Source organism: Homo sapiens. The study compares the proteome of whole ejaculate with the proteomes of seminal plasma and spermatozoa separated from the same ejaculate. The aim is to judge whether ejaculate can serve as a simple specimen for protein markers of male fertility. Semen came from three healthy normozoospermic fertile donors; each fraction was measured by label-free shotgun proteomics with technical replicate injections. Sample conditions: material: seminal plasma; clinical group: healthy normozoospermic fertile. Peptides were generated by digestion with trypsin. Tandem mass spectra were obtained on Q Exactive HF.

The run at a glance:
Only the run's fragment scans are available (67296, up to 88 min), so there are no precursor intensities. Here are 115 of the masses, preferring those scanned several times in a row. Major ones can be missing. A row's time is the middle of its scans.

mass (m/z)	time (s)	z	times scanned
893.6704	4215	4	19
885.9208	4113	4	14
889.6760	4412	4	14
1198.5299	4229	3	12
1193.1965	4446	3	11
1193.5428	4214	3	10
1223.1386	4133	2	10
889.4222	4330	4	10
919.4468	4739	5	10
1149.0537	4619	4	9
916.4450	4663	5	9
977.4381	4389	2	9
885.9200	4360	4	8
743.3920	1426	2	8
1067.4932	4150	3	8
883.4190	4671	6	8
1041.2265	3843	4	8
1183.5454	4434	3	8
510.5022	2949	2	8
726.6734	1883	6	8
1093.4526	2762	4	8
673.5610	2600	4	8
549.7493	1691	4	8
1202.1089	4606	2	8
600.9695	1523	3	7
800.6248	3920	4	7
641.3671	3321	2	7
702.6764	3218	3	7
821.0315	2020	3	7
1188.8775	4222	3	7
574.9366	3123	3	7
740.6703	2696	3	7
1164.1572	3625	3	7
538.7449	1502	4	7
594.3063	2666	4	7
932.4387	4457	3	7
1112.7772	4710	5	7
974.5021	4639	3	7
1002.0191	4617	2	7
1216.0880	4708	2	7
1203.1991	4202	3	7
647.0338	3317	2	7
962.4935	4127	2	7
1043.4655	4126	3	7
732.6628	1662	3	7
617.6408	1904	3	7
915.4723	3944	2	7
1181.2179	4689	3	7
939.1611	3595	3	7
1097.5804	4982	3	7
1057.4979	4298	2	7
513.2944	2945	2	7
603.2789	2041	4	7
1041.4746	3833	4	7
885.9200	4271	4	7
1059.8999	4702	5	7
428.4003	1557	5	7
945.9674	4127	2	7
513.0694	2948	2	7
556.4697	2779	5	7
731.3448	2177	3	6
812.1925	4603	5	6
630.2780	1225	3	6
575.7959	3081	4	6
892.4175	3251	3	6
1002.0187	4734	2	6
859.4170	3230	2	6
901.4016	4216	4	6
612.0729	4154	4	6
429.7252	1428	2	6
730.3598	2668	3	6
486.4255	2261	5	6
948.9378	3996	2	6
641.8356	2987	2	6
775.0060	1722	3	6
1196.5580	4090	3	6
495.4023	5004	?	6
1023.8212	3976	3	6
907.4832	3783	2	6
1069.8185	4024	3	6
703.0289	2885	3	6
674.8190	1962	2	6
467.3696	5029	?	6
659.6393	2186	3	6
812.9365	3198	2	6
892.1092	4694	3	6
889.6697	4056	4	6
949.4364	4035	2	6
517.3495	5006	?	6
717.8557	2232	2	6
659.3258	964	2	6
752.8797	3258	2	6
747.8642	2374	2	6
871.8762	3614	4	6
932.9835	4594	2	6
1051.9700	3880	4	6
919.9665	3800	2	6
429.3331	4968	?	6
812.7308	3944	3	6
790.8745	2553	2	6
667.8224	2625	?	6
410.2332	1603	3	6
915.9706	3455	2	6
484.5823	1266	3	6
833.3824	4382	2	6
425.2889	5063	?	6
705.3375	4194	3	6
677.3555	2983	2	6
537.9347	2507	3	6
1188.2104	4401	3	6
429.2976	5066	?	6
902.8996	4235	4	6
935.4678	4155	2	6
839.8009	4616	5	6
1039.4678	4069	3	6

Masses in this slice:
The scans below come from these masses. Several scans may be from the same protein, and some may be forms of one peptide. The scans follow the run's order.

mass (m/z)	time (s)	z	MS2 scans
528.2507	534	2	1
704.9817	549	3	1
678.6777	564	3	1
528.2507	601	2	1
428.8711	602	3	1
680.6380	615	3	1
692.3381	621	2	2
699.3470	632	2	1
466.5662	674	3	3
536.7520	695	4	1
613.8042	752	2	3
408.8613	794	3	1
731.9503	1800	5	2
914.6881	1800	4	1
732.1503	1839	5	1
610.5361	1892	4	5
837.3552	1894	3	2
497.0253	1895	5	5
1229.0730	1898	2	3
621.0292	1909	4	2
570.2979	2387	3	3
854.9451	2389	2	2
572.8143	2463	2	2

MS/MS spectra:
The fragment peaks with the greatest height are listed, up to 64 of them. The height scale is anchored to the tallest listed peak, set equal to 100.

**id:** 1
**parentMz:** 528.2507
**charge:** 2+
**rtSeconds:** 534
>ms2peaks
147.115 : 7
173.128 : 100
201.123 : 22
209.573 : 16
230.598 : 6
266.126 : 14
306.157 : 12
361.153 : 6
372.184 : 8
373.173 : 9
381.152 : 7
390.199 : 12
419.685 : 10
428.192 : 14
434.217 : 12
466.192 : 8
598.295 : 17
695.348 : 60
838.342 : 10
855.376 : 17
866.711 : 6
Candidate peptides:
  SLC[+57.0215]PAHQDK (99%)
Source protein: Semenogelin-1 (SEMG1, P04279)
Assignments: 147.115 is y1; 390.199 is y3; 598.295 is y5; 695.348 is y6; 855.376 is y7; 428.192 is y7 2+; 201.123 is b2; 361.153 is b3; 372.184 is y3-H2O; 373.173 is y3-NH3; 838.342 is y7-NH3; 419.685 is y7-NH3 2+; 173.128 is a2; 266.126 is int(HQ); 306.157 is int(PAH); 381.152 is int(HQD); 434.217 is int(PAHQ)

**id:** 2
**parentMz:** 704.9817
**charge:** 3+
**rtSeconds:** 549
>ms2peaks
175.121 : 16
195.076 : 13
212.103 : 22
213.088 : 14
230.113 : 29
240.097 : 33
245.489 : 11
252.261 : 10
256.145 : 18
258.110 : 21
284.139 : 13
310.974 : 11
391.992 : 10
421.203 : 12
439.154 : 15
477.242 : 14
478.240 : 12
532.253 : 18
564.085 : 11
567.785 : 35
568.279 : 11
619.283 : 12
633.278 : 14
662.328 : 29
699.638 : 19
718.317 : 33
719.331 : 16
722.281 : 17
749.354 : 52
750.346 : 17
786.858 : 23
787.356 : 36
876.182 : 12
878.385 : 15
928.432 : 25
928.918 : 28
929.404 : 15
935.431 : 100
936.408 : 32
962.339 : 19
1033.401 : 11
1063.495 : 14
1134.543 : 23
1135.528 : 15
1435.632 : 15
Candidate peptides:
  QEPWHGEN[+0.9840]AKGESGQSTNR (95%)
Source protein: Semenogelin-1 (SEMG1, P04279)
Assignments: 175.121 is y1; 477.242 is y4; 662.328 is y6; 749.354 is y7; 878.385 is y8; 935.431 is y9; 1063.495 is y10; 532.253 is y10 2+; 1134.543 is y11; 567.785 is y11 2+; 1435.632 is y14; 718.317 is y14 2+; 786.858 is y15 2+; 928.432 is y17 2+; 619.283 is y17 3+; 258.110 is b2; 240.097 is b2-H2O; 1033.401 is b9-NH3; 230.113 is a2; 256.145 is int(PW-CO); 284.139 is int(PW); 787.356 is y15 2+ isotope

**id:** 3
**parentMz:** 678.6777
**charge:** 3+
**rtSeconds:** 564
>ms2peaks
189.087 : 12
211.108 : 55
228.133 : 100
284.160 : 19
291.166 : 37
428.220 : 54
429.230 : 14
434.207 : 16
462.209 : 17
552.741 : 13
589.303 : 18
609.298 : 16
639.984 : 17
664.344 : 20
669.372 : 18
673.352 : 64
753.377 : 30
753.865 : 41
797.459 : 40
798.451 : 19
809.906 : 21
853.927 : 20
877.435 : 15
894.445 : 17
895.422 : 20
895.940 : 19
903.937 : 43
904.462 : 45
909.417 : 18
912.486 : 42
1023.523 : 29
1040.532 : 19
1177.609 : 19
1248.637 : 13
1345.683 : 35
Candidate peptides:
  VQTSLC[+57.0215]PAHQDKLQHGSK (99%)
Source protein: Semenogelin-1 (SEMG1, P04279)
Assignments: 291.166 is y3; 428.220 is y4; 669.372 is y6; 797.459 is y7; 912.486 is y8; 1040.532 is y9; 1177.609 is y10; 589.303 is y10 2+; 1248.637 is y11; 1345.683 is y12; 673.352 is y12 2+; 753.377 is y13 2+; 809.906 is y14 2+; 903.937 is y16 2+; 228.133 is b2; 1023.523 is y9-NH3; 664.344 is y12-H2O 2+; 895.422 is y16-NH3 2+; 211.108 is b2-NH3; 189.087 is int(TS)

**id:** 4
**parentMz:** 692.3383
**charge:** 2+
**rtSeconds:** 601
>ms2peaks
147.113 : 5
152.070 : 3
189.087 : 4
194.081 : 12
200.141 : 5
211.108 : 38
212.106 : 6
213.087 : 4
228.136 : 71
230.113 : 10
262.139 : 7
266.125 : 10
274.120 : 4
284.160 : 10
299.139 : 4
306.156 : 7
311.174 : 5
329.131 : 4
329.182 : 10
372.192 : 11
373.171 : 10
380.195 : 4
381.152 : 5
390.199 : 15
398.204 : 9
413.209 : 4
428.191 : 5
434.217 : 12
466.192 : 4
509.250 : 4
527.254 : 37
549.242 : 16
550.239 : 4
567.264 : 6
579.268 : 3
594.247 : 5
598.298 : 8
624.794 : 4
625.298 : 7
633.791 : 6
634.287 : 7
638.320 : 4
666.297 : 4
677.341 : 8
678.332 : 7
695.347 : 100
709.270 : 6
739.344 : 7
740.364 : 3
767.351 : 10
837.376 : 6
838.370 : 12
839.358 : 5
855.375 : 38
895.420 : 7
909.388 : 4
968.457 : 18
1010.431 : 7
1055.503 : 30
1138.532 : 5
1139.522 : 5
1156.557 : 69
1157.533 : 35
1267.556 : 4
Compared with scan 1, this peptide measures about 328.18 Da heavier. Shared peaks include that scan's y1, y3, y5, y6, y7 and y7 2+.
Candidate peptides:
  VQTSLC[+57.0215]PAHQDK (99%)
Source protein: Semenogelin-1 (SEMG1, P04279)
Assignments: 147.113 is y1; 262.139 is y2; 390.199 is y3; 527.254 is y4; 598.298 is y5; 695.347 is y6; 855.375 is y7; 428.191 is y7 2+; 968.457 is y8; 1055.503 is y9; 1156.557 is y10; 228.136 is b2; 329.182 is b3; 372.192 is y3-H2O; 373.171 is y3-NH3; 509.250 is y4-H2O; 677.341 is y6-H2O; 678.332 is y6-NH3; 837.376 is y7-H2O; 1138.532 is y10-H2O; 1139.522 is y10-NH3; 1267.556 is y11-NH3; 633.791 is y11-H2O 2+; 634.287 is y11-NH3 2+; 211.108 is b2-NH3; 311.174 is b3-H2O; 398.204 is b4-H2O; 200.141 is a2; 189.087 is int(TS); 230.113 is int(QT); 266.125 is int(HQ); 274.120 is int(LC[+57.0215]); 306.156 is int(PAH); 381.152 is int(HQD); 434.217 is int(PAHQ); 549.242 is int(PAHQD)

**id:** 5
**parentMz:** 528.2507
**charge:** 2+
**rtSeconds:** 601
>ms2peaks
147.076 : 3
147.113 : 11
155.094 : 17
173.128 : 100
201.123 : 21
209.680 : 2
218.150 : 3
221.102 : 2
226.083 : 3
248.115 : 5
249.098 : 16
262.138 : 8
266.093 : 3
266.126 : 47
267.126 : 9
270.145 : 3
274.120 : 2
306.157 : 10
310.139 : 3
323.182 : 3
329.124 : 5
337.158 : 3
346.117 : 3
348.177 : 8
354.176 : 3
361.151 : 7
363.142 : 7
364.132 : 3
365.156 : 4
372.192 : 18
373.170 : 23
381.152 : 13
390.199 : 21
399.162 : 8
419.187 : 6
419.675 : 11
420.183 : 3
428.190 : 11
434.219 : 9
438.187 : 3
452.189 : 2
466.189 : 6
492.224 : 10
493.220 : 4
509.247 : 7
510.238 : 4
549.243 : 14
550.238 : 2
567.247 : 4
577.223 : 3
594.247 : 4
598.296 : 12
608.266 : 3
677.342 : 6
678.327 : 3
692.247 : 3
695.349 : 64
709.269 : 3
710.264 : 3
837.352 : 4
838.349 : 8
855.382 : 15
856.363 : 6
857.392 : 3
The same precursor as scan 1. Recurring here: that scan's b2, b3, y1, y3, y5, y6, y7 and y7 2+.
Candidate peptides:
  SLC[+57.0215]PAHQDK (99%)
Source protein: Semenogelin-1 (SEMG1, P04279)
Assignments: 147.113 is y1; 262.138 is y2; 390.199 is y3; 598.296 is y5; 695.349 is y6; 348.177 is y6 2+; 855.382 is y7; 428.190 is y7 2+; 201.123 is b2; 361.151 is b3; 372.192 is y3-H2O; 373.170 is y3-NH3; 509.247 is y4-H2O; 510.238 is y4-NH3; 677.342 is y6-H2O; 678.327 is y6-NH3; 838.349 is y7-NH3; 419.187 is y7-H2O 2+; 419.675 is y7-NH3 2+; 173.128 is a2; 266.126 is int(HQ); 274.120 is int(LC[+57.0215]); 306.157 is int(PAH); 381.152 is int(HQD); 452.189 is int(AHQD); 466.189 is int(C[+57.0215]PAH); 549.243 is int(PAHQD)

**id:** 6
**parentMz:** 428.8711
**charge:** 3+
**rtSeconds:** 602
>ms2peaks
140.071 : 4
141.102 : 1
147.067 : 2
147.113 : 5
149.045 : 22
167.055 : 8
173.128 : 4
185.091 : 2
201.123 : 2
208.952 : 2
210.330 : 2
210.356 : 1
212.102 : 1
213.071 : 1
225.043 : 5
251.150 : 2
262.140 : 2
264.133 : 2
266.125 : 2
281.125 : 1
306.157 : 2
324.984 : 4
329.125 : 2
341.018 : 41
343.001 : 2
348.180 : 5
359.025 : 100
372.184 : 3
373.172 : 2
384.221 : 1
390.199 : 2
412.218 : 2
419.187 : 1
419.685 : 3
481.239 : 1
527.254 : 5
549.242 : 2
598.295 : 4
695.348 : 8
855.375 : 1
Compared with scan 4, the neutral mass is about 99.07 Da lighter. Recurring here: that scan's y1, y2, y3, y4, y5, y6 and y7.
Candidate peptides:
  QTSLC[+57.0215]PAHQDK (99%)
Source protein: Semenogelin-1 (SEMG1, P04279)
Assignments: 147.113 is y1; 262.140 is y2; 390.199 is y3; 527.254 is y4; 264.133 is y4 2+; 598.295 is y5; 695.348 is y6; 348.180 is y6 2+; 855.375 is y7; 372.184 is y3-H2O; 373.172 is y3-NH3; 419.187 is y7-H2O 2+; 419.685 is y7-NH3 2+; 212.102 is b2-H2O; 412.218 is b4-H2O

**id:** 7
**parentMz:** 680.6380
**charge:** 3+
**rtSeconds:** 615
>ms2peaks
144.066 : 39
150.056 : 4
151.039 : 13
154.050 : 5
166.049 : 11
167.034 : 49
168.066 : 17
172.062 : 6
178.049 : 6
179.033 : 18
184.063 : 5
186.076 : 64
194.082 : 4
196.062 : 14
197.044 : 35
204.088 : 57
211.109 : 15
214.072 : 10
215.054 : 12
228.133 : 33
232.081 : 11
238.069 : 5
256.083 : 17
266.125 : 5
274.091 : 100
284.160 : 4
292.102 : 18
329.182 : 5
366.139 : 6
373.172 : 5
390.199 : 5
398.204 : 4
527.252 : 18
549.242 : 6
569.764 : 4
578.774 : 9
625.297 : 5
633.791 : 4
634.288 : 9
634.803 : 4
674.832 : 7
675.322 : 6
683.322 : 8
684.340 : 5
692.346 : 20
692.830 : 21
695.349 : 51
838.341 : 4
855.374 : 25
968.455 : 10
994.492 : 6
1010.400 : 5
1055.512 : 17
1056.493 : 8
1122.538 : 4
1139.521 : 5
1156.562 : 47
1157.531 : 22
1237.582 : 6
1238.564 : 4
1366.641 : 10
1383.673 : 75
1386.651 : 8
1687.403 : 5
Candidate peptides:
  VQTSLC[+57.0215]PAHQDK + O-linked sugar of composition HexNAc1Hex1NeuAc1 (+656.228 Da) (site open) (90%)
Source protein: Semenogelin-1 (SEMG1, P04279)
Assignments: 390.199 is y3; 527.252 is y4; 695.349 is y6; 855.374 is y7; 968.455 is y8; 1055.512 is y9; 1156.562 is y10; 578.774 is y10 2+; 228.133 is b2; 329.182 is b3; 994.492 is b9; 1122.538 is b10; 1237.582 is b11; 373.172 is y3-NH3; 838.341 is y7-NH3; 1139.521 is y10-NH3; 569.764 is y10-H2O 2+; 633.791 is y11-H2O 2+; 634.288 is y11-NH3 2+; 211.109 is b2-NH3; 398.204 is b4-H2O; 144.066 is oxonium HexNAc fragment; 168.066 is oxonium HexNAc-2H2O; 186.076 is oxonium HexNAc-H2O; 204.088 is oxonium HexNAc; 274.091 is oxonium NeuAc-H2O; 292.102 is oxonium NeuAc; 366.139 is oxonium HexHexNAc; 692.346 is Y0 2+; 1383.673 is Y0; 266.125 is int(HQ); 549.242 is int(PAHQD)

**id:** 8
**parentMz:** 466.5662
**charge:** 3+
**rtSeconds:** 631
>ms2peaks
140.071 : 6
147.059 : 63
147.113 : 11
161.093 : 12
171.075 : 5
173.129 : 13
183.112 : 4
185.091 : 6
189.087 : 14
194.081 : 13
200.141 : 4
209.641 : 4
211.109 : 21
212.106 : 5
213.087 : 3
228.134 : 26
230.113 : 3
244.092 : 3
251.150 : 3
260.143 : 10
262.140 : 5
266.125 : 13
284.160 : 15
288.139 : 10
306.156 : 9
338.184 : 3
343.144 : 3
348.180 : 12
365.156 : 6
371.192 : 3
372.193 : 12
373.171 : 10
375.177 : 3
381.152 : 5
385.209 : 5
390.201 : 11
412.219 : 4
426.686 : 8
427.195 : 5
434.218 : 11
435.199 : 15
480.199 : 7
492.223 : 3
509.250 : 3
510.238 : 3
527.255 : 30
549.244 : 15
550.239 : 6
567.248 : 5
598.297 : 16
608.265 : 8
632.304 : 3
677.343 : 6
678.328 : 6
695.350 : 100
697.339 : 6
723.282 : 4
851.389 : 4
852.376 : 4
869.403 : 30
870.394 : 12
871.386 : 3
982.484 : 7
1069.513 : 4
Compared with scan 4, this peptide measures about 14.01 Da heavier. The peaks in common include scan 4's b2, y1, y2, y3, y4, y5 and y6. Shifted by that mass, divided by the ion's charge: scan 4's y7 to 869.403, y7 2+ to 435.199, y8 to 982.484, y9 to 1069.513.
Candidate peptides:
  VQTSLC[+71.0371]PAHQDK (90%)
Source protein: Semenogelin-1 (SEMG1, P04279)
Assignments: 147.113 is y1; 262.140 is y2; 390.201 is y3; 527.255 is y4; 598.297 is y5; 695.350 is y6; 348.180 is y6 2+; 869.403 is y7; 435.199 is y7 2+; 982.484 is y8; 1069.513 is y9; 228.134 is b2; 372.193 is y3-H2O; 373.171 is y3-NH3; 509.250 is y4-H2O; 510.238 is y4-NH3; 677.343 is y6-H2O; 678.328 is y6-NH3; 851.389 is y7-H2O; 852.376 is y7-NH3; 426.686 is y7-NH3 2+; 211.109 is b2-NH3; 200.141 is a2; 161.093 is int(TS-CO); 171.075 is int(TS-H2O); 189.087 is int(TS); 230.113 is int(QT); 244.092 is int(QD); 260.143 is int(LC[+71.0371]-CO); 266.125 is int(HQ); 288.139 is int(LC[+71.0371]); 306.156 is int(PAH); 343.144 is int(C[+71.0371]PA); 381.152 is int(HQD); 434.218 is int(PAHQ); 549.244 is int(PAHQD)

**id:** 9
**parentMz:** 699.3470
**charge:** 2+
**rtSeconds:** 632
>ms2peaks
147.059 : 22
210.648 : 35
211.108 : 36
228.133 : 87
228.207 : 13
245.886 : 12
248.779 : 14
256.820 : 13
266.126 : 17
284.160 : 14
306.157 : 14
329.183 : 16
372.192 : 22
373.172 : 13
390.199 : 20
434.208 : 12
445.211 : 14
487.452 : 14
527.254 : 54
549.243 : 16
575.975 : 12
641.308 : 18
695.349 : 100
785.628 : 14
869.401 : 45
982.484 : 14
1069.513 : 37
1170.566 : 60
The same neutral mass as scan 8, at another charge and at about the same time. The peaks in common include scan 8's b2, y3, y4, y6, y7, y8 and y9.
Candidate peptides:
  VQTSLC[+71.0371]PAHQDK (90%)
Source protein: Semenogelin-1 (SEMG1, P04279)
Assignments: 390.199 is y3; 527.254 is y4; 695.349 is y6; 869.401 is y7; 982.484 is y8; 1069.513 is y9; 1170.566 is y10; 228.133 is b2; 329.183 is b3; 372.192 is y3-H2O; 373.172 is y3-NH3; 641.308 is y11-NH3 2+; 211.108 is b2-NH3; 266.126 is int(HQ); 306.157 is int(PAH); 549.243 is int(PAHQD)

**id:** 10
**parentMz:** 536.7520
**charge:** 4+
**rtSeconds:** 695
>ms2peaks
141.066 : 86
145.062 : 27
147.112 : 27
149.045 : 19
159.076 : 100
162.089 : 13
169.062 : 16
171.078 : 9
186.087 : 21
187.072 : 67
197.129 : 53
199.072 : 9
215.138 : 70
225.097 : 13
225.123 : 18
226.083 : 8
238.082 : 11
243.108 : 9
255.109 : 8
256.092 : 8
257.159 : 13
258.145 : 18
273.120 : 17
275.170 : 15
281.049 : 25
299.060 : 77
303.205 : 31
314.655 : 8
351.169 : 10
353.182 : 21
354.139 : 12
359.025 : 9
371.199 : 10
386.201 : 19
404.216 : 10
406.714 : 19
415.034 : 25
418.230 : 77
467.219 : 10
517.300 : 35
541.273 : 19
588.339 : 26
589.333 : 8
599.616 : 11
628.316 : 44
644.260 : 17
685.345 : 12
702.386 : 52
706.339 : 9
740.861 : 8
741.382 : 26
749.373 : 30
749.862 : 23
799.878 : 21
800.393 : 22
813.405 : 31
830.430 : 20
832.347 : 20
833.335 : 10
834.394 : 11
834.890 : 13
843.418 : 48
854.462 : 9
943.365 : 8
Candidate peptides:
  GESGQSTN[+0.9840]REQDLLSHEQK (65%)
  GESGQSTNREQ[+0.9840]DLLSHEQK (20%)
The fragments leave the site open.
Source protein: Semenogelin-1 (SEMG1, P04279)
Assignments under the best match: 147.112 is y1; 275.170 is y2; 404.216 is y3; 541.273 is y4; 628.316 is y5; 314.655 is y5 2+; 741.382 is y6; 371.199 is y6 2+; 854.462 is y7; 749.373 is y12 2+; 799.878 is y13 2+; 843.418 is y14 2+; 187.072 is b2; 257.159 is y2-H2O; 258.145 is y2-NH3; 386.201 is y3-H2O; 740.861 is y12-NH3 2+; 834.394 is y14-H2O 2+; 834.890 is y14-NH3 2+; 169.062 is b2-H2O; 256.092 is b3-H2O; 159.076 is a2; 255.109 is int(SGQ-H2O); 273.120 is int(SGQ); 354.139 is int(SHE)

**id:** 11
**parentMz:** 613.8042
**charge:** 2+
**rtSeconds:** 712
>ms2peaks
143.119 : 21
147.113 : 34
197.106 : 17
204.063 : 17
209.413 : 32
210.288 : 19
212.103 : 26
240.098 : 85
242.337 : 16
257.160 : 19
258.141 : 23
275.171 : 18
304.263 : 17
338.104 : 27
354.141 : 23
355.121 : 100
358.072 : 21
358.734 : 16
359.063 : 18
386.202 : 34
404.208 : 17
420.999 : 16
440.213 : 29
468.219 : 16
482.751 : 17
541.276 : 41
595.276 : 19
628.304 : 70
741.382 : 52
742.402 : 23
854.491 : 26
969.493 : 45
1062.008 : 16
Candidate peptides:
  EQDLLSHEQK (99%)
Source protein: Semenogelin-1 (SEMG1, P04279)
Assignments: 147.113 is y1; 275.171 is y2; 404.208 is y3; 541.276 is y4; 628.304 is y5; 741.382 is y6; 969.493 is y8; 257.160 is y2-H2O; 258.141 is y2-NH3; 386.202 is y3-H2O; 240.098 is b2-H2O; 355.121 is b3-H2O; 354.141 is int(SHE)

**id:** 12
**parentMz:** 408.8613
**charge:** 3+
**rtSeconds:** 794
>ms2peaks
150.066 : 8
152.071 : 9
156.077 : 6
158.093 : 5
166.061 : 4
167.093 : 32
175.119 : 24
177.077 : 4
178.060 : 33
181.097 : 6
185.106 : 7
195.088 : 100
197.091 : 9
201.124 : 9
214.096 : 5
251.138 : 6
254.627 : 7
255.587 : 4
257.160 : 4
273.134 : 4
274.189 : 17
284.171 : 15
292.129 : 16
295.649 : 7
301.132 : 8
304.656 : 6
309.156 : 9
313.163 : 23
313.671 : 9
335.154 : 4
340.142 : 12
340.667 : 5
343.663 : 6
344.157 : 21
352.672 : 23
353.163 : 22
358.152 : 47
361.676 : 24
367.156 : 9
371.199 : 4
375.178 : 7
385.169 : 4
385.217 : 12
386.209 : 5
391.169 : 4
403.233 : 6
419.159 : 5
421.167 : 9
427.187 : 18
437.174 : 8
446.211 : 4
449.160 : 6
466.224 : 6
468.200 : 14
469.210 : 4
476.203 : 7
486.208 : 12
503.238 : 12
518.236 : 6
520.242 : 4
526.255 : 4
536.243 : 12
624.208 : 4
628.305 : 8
Candidate peptides:
  GHYQNVVEVR and an aluminium ion in place of three protons (+23.958 Da), position not fixed by the fragments (90%)
Source protein: Semenogelin-1 (SEMG1, P04279)
Assignments: 175.119 is y1; 274.189 is y2; 427.187 is y3; 214.096 is y3 2+; 526.255 is y4; 313.163 is y5 2+; 195.088 is b2; 358.152 is b3; 486.208 is b4; 476.203 is b8 2+; 158.093 is y1-NH3; 257.160 is y2-NH3; 254.627 is y4-H2O 2+; 304.656 is y5-NH3 2+; 361.676 is y6-NH3 2+; 177.077 is b2-H2O; 340.142 is b3-H2O; 468.200 is b4-H2O; 167.093 is a2; 273.134 is int(HY-CO); 292.129 is int(YQ); 301.132 is int(HY)

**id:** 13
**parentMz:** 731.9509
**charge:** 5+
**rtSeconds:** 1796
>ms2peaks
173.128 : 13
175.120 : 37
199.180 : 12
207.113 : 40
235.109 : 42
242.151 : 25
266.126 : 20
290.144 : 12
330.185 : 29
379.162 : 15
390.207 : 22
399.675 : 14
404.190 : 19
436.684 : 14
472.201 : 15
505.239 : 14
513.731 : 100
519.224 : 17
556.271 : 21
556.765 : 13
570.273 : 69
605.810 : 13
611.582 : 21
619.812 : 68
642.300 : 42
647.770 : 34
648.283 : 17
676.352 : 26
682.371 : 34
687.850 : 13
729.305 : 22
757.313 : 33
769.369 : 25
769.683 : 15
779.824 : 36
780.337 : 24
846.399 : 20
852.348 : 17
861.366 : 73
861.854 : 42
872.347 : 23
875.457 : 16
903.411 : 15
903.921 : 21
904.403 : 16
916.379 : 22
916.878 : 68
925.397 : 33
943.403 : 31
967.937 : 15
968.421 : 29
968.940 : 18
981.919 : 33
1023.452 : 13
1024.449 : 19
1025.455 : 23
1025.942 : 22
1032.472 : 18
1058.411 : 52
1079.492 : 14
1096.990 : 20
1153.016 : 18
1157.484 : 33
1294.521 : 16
Candidate peptides:
  HQHGSHGGLDIVIIEQEDDSDRHLAQHLNNDR (90%)
Source protein: Semenogelin-1 (SEMG1, P04279)
Assignments: 175.120 is y1; 290.144 is y2; 404.190 is y3; 903.411 is y15 2+; 967.937 is y16 2+; 1153.016 is y19 2+; 266.126 is b2; 399.675 is b8 2+; 513.731 is b10 2+; 570.273 is b11 2+; 619.812 is b12 2+; 676.352 is b13 2+; 1023.452 is y17-NH3 2+; 780.337 is b8-H2O; 1032.472 is b19-NH3 2+

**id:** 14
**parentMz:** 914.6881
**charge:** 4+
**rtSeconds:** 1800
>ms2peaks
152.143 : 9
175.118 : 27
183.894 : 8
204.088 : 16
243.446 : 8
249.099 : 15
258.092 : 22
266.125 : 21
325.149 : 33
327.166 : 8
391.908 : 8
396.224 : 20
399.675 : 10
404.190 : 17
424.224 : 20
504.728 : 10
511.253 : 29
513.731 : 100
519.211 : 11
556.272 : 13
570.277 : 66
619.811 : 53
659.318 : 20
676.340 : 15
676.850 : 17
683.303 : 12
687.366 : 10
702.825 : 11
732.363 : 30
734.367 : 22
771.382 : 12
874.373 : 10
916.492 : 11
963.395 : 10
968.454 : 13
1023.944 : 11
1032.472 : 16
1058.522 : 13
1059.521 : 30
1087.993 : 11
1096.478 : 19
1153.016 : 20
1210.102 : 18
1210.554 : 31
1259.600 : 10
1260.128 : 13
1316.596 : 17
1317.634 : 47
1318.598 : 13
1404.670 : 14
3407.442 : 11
The same neutral mass as scan 13, at another charge and at about the same time. Shared peaks include that scan's b8 2+, b10 2+, b11 2+, b12 2+, b13 2+, y1, y3 and y19 2+.
Candidate peptides:
  HQHGSHGGLDIVIIEQEDDSDRHLAQHLNNDR (90%)
Source protein: Semenogelin-1 (SEMG1, P04279)
Assignments: 175.118 is y1; 404.190 is y3; 687.366 is y11 2+; 1096.478 is y18 2+; 1153.016 is y19 2+; 266.125 is b2; 399.675 is b8 2+; 513.731 is b10 2+; 570.277 is b11 2+; 619.811 is b12 2+; 676.340 is b13 2+; 1087.993 is y18-NH3 2+; 249.099 is b2-NH3; 504.728 is b10-H2O 2+; 1032.472 is b19-NH3 2+

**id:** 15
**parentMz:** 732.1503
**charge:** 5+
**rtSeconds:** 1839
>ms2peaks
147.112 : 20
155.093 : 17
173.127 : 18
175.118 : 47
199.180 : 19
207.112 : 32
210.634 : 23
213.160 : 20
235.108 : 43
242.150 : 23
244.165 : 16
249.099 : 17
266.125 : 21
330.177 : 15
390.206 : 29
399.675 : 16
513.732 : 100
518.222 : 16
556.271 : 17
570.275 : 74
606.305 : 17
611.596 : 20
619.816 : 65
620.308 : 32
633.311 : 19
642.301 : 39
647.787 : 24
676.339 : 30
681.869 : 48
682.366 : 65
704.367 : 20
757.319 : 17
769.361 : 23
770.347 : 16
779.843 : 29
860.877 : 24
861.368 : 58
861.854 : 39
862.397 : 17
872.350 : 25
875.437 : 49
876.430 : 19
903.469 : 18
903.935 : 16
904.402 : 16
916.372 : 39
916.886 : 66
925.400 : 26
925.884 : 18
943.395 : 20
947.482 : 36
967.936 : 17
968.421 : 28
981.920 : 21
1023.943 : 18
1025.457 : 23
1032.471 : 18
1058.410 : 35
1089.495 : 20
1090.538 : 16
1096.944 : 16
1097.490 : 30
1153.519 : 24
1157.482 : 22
Candidate peptides:
  HQHGSHGGLDIVIIEQEDDSDRHLAQHLN[+0.9840]NDR (50%)
  HQHGSHGGLDIVIIEQEDDSDRHLAQHLNN[+0.9840]DR (35%)
The fragments leave the site open.
Source protein: Semenogelin-1 (SEMG1, P04279)
Assignments under the best match: 175.118 is y1; 769.361 is y6; 968.421 is y16 2+; 1032.471 is y17 2+; 1153.519 is y19 2+; 266.125 is b2; 399.675 is b8 2+; 513.732 is b10 2+; 570.275 is b11 2+; 619.816 is b12 2+; 676.339 is b13 2+; 1023.943 is y17-NH3 2+; 249.099 is b2-NH3

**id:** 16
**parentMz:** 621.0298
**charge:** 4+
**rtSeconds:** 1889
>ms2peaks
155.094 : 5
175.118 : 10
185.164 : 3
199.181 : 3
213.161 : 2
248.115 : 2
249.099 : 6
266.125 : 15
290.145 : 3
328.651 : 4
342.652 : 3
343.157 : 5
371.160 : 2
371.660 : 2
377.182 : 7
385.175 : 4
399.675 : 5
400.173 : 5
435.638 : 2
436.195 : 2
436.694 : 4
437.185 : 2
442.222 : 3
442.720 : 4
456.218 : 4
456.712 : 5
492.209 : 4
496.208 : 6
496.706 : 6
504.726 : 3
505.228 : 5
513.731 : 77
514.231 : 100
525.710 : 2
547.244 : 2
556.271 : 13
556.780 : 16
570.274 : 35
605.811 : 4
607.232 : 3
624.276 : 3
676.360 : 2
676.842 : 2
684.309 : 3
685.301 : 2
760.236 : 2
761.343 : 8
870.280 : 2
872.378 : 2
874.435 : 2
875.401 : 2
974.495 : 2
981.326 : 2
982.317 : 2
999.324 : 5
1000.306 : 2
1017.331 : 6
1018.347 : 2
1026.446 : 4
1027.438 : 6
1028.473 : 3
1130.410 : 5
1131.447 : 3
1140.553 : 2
Relative to scan 13, the neutral mass is about 1174.63 Da lighter. The peaks in common include scan 13's b2, b8 2+, b10 2+, b11 2+, b13 2+, y1 and y2.
Candidate peptides:
  HQHGSHGGLDIVIIEQEDDSDR, carrying an aluminium ion in place of three protons (+23.958 Da) at an undetermined site (90%)
Source protein: Semenogelin-1 (SEMG1, P04279)
Assignments: 175.118 is y1; 290.145 is y2; 377.182 is y3; 492.209 is y4; 607.232 is y5; 760.236 is y6; 1017.331 is y8; 1130.410 is y9; 266.125 is b2; 547.244 is b5; 684.309 is b6; 342.652 is b6 2+; 371.160 is b7 2+; 399.675 is b8 2+; 456.218 is b9 2+; 1026.446 is b10; 513.731 is b10 2+; 570.274 is b11 2+; 676.360 is b13 2+; 870.280 is y7-H2O; 435.638 is y7-H2O 2+; 999.324 is y8-H2O; 1000.306 is y8-NH3; 248.115 is b2-H2O; 249.099 is b2-NH3; 385.175 is b3-H2O; 504.726 is b10-H2O 2+; 185.164 is int(IV-CO); 213.161 is int(IV)

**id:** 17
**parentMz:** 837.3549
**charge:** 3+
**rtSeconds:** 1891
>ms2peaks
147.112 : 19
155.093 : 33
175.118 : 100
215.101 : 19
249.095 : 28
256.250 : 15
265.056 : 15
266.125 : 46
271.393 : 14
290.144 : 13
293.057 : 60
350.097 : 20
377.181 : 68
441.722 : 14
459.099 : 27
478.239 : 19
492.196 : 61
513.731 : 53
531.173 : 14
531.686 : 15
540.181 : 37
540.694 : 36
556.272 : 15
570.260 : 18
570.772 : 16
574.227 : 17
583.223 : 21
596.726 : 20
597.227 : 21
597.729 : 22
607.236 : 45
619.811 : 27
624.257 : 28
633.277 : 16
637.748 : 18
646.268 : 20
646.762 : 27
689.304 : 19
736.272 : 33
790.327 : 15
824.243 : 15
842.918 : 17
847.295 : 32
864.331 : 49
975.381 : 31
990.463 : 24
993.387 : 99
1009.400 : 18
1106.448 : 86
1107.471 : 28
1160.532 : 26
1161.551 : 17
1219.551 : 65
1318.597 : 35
Against scan 16, this peptide measures about 28.95 Da heavier. Shared peaks include that scan's b2, y1, y2, y3 and y5.
Candidate peptides:
  HQHGSHGGLDIVIIEQEDDSDR, carrying an iron(III) ion in place of three protons (+52.911 Da) at an undetermined site (90%)
Source protein: Semenogelin-1 (SEMG1, P04279)
Assignments: 175.118 is y1; 290.144 is y2; 377.181 is y3; 492.196 is y4; 607.236 is y5; 736.272 is y6; 864.331 is y7; 993.387 is y8; 1106.448 is y9; 1219.551 is y10; 1318.597 is y11; 266.125 is b2; 540.181 is b10 2+; 596.726 is b11 2+; 646.268 is b12 2+; 847.295 is y7-NH3; 975.381 is y8-H2O; 249.095 is b2-NH3; 531.173 is b10-H2O 2+; 637.748 is b12-NH3 2+; 597.227 is b11 2+ isotope; 597.729 is b11 2+ 2nd isotope

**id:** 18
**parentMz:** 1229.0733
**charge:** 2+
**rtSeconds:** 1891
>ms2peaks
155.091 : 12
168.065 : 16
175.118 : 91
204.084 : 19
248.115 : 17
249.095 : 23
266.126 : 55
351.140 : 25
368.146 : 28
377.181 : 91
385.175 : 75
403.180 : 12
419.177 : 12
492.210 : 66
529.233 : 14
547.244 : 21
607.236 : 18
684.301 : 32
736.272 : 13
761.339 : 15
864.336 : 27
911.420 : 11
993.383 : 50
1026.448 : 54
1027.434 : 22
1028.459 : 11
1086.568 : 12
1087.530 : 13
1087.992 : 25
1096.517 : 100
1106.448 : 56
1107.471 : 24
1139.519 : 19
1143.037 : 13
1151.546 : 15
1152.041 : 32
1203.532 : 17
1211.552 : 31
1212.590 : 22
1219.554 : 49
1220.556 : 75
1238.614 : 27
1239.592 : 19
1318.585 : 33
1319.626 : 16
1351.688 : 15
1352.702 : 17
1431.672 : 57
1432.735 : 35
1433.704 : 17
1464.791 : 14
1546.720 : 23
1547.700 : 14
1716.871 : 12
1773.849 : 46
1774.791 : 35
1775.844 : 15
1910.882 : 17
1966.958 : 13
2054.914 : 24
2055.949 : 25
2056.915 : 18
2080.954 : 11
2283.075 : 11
Against scan 16, the neutral mass is about 23.96 Da lighter. The peaks in common include scan 16's b2, b5, b6, b10, y1, y3, y4 and y5. Moved by the same mass: scan 16's y6 to 736.272, y8 to 993.383, y9 to 1106.448.
Candidate peptides:
  HQHGSHGGLDIVIIEQEDDSDR (99%)
Source protein: Semenogelin-1 (SEMG1, P04279)
Assignments: 175.118 is y1; 377.181 is y3; 492.210 is y4; 607.236 is y5; 736.272 is y6; 864.336 is y7; 993.383 is y8; 1106.448 is y9; 1219.554 is y10; 1431.672 is y12; 1546.720 is y13; 1773.849 is y16; 1910.882 is y17; 1096.517 is y20 2+; 266.126 is b2; 403.180 is b3; 547.244 is b5; 684.301 is b6; 911.420 is b9; 1026.448 is b10; 1139.519 is b11; 1238.614 is b12; 1351.688 is b13; 1464.791 is b14; 2080.954 is b19; 1087.530 is y20-H2O 2+; 1087.992 is y20-NH3 2+; 1151.546 is y21-H2O 2+; 1152.041 is y21-NH3 2+; 248.115 is b2-H2O; 249.095 is b2-NH3; 385.175 is b3-H2O; 529.233 is b5-H2O; 1220.556 is p-NH3 2+; 419.177 is int(HGSH); 1352.702 is b13 isotope

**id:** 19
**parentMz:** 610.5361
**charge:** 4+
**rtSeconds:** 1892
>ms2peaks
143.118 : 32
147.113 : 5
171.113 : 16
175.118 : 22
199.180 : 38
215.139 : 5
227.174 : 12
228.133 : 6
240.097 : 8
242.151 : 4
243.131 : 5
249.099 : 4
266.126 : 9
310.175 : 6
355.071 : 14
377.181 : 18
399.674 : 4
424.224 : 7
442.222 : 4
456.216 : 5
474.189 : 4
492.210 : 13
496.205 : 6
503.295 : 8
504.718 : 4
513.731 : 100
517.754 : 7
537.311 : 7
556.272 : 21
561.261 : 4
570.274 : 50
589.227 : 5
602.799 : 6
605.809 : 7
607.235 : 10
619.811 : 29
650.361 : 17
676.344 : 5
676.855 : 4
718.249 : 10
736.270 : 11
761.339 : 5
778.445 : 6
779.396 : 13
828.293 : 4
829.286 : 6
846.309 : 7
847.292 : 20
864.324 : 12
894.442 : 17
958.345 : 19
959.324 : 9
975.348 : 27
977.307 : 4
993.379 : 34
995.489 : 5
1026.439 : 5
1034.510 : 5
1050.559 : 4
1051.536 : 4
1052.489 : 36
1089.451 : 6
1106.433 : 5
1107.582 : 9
Candidate peptides: unidentified

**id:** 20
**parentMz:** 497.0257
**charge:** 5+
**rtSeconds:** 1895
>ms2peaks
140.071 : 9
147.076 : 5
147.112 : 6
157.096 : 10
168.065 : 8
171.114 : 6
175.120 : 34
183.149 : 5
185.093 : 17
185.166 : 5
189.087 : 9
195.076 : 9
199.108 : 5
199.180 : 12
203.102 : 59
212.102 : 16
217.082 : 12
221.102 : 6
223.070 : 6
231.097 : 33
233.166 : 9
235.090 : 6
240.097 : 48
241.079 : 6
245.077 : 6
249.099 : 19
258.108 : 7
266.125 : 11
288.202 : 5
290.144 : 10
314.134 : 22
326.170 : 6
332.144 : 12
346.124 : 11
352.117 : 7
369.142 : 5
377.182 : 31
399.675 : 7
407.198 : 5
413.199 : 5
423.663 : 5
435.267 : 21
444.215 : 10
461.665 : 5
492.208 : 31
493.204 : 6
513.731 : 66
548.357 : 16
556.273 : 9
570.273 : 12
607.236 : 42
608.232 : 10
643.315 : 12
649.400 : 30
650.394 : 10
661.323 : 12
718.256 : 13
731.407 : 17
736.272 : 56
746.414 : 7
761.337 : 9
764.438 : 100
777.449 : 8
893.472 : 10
Candidate peptides:
  HQHGSHGGLDIVIIEQEDDSDR plus an aluminium ion in place of three protons (+23.958 Da), site not determined (40%)
Source protein: Semenogelin-1 (SEMG1, P04279), if the peptide is right
Assignments: 175.120 is y1; 290.144 is y2; 377.182 is y3; 492.208 is y4; 607.236 is y5; 736.272 is y6; 266.125 is b2; 399.675 is b8 2+; 513.731 is b10 2+; 570.273 is b11 2+; 423.663 is y7-H2O 2+; 249.099 is b2-NH3

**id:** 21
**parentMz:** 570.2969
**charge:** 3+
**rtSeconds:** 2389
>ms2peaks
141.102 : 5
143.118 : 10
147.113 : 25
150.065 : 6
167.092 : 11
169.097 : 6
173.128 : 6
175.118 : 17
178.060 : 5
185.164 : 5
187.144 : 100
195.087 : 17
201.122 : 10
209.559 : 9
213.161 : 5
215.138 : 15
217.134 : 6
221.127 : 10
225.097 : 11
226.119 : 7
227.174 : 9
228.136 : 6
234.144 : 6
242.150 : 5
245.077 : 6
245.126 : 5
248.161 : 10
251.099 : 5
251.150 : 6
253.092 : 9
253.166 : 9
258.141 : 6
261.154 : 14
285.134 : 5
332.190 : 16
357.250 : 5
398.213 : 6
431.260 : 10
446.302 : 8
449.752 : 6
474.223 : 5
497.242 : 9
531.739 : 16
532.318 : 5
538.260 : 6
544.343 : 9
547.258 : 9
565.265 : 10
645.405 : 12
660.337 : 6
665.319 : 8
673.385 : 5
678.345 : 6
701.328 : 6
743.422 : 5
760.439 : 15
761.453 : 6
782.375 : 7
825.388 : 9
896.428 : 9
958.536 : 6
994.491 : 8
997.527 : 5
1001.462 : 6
Candidate peptides:
  QSSYVLQTEELVANK (99%)
Source protein: Semenogelin-1 (SEMG1, P04279)
Assignments: 147.113 is y1; 261.154 is y2; 332.190 is y3; 431.260 is y4; 544.343 is y5; 673.385 is y6; 565.265 is b5; 678.345 is b6; 547.258 is b5-H2O; 660.337 is b6-H2O

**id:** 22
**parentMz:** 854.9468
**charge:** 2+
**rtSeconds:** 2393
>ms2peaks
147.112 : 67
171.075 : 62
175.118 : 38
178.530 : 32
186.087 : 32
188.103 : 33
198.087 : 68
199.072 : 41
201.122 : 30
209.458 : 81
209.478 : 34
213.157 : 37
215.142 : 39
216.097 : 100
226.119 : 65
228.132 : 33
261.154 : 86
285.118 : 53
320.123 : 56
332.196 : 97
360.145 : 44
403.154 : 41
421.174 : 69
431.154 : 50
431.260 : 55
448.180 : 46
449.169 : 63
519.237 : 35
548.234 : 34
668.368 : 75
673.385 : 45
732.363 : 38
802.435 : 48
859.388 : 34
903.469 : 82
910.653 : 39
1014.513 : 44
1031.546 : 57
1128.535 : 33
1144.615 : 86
Same neutral mass as scan 21, in a different charge state and at about the same time. Recurring here: scan 21's y1, y2, y3, y4 and y6.
Candidate peptides:
  QSSYVLQTEELVANK (99%)
Source protein: Semenogelin-1 (SEMG1, P04279)
Assignments: 147.112 is y1; 261.154 is y2; 332.196 is y3; 431.260 is y4; 673.385 is y6; 802.435 is y7; 903.469 is y8; 1031.546 is y9; 1144.615 is y10; 216.097 is b2; 1014.513 is y9-NH3; 198.087 is b2-H2O; 199.072 is b2-NH3; 285.118 is b3-H2O; 448.180 is b4-H2O; 449.169 is b4-NH3; 548.234 is b5-NH3; 188.103 is a2; 186.087 is int(AN); 213.157 is int(VL)

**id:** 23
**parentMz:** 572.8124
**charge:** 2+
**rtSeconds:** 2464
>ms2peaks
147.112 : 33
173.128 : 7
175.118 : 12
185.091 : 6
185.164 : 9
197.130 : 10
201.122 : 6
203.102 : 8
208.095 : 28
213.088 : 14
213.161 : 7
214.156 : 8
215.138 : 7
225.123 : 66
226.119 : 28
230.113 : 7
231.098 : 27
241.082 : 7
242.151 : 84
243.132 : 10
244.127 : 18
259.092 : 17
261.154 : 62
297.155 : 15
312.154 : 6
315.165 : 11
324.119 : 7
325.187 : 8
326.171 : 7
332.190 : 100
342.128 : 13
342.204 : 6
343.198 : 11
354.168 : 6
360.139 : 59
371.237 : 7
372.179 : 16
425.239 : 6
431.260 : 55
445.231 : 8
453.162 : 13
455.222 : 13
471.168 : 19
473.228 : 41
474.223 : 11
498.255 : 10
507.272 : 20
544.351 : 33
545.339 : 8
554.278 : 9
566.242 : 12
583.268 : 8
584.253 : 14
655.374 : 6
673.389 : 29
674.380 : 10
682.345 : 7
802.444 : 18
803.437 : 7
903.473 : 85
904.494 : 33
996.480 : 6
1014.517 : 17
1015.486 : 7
Relative to scan 21, this peptide measures about 564.26 Da lighter. Recurring here: scan 21's y1, y2, y3, y4, y5 and y6.
Candidate peptides:
  LQTEELVANK (99%)
Source protein: Semenogelin-1 (SEMG1, P04279)
Assignments: 147.112 is y1; 261.154 is y2; 332.190 is y3; 431.260 is y4; 544.351 is y5; 673.389 is y6; 802.444 is y7; 903.473 is y8; 242.151 is b2; 343.198 is b3; 244.127 is y2-NH3; 315.165 is y3-NH3; 655.374 is y6-H2O; 1014.517 is y9-NH3; 507.272 is y9-H2O 2+; 225.123 is b2-NH3; 325.187 is b3-H2O; 326.171 is b3-NH3; 455.222 is b4-NH3; 583.268 is b5-H2O; 584.253 is b5-NH3; 214.156 is a2; 185.164 is int(LV-CO); 203.102 is int(TE-CO); 213.088 is int(TE-H2O); 213.161 is int(LV); 215.138 is int(EL-CO); 230.113 is int(QT); 231.098 is int(TE); 241.082 is int(EE-H2O); 243.132 is int(EL); 259.092 is int(EE); 342.128 is int(TEE-H2O); 342.204 is int(ELV); 354.168 is int(EEL-H2O); 360.139 is int(TEE); 372.179 is int(EEL); 473.228 is int(TEEL)

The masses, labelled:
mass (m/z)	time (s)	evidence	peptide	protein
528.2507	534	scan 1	SLC[+57.0215]PAHQDK	SEMG1
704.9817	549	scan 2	QEPWHGEN[+0.9840]AKGESGQSTNR	SEMG1
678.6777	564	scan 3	VQTSLC[+57.0215]PAHQDKLQHGSK	SEMG1
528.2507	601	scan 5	SLC[+57.0215]PAHQDK	SEMG1
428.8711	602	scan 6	QTSLC[+57.0215]PAHQDK	SEMG1
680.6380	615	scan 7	VQTSLC[+57.0215]PAHQDK plus O-linked sugar of composition HexNAc1Hex1NeuAc1 (+656.228 Da), site not determined	SEMG1
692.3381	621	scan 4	VQTSLC[+57.0215]PAHQDK	SEMG1
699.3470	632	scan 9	VQTSLC[+71.0371]PAHQDK	SEMG1
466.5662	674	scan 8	VQTSLC[+71.0371]PAHQDK	SEMG1
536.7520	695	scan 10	GESGQSTN[+0.9840]REQDLLSHEQK (site uncertain)	SEMG1
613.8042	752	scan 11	EQDLLSHEQK	SEMG1
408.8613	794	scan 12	GHYQNVVEVR plus an aluminium ion in place of three protons (+23.958 Da), site not determined	SEMG1
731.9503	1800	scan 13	HQHGSHGGLDIVIIEQEDDSDRHLAQHLNNDR	SEMG1
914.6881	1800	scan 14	HQHGSHGGLDIVIIEQEDDSDRHLAQHLNNDR	SEMG1
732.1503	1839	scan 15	HQHGSHGGLDIVIIEQEDDSDRHLAQHLN[+0.9840]NDR (site uncertain)	SEMG1
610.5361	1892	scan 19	no label	-
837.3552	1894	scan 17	HQHGSHGGLDIVIIEQEDDSDR and an iron(III) ion in place of three protons (+52.911 Da), position not fixed by the fragments	SEMG1
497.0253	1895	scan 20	HQHGSHGGLDIVIIEQEDDSDR with an aluminium ion in place of three protons (+23.958 Da); the site is not settled (only a guess)	SEMG1, if the peptide is right
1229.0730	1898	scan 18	HQHGSHGGLDIVIIEQEDDSDR	SEMG1
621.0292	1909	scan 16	HQHGSHGGLDIVIIEQEDDSDR with an aluminium ion in place of three protons (+23.958 Da) (unlocalised)	SEMG1
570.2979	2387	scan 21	QSSYVLQTEELVANK	SEMG1
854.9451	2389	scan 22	QSSYVLQTEELVANK	SEMG1
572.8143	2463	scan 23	LQTEELVANK	SEMG1

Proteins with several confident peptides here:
- Scans 1, 2, 3, 4, 5, 6, 7, 8, 9, 10, 11, 12, 13, 14, 15, 16, 17, 18, 21, 22 and 23: 12 peptides of Semenogelin-1 (SEMG1, P04279). These scans cover residues 191-205, 218-227, 234-251, 395-423 and 426-457 of its 462 residues. Scan 20 may belong here too.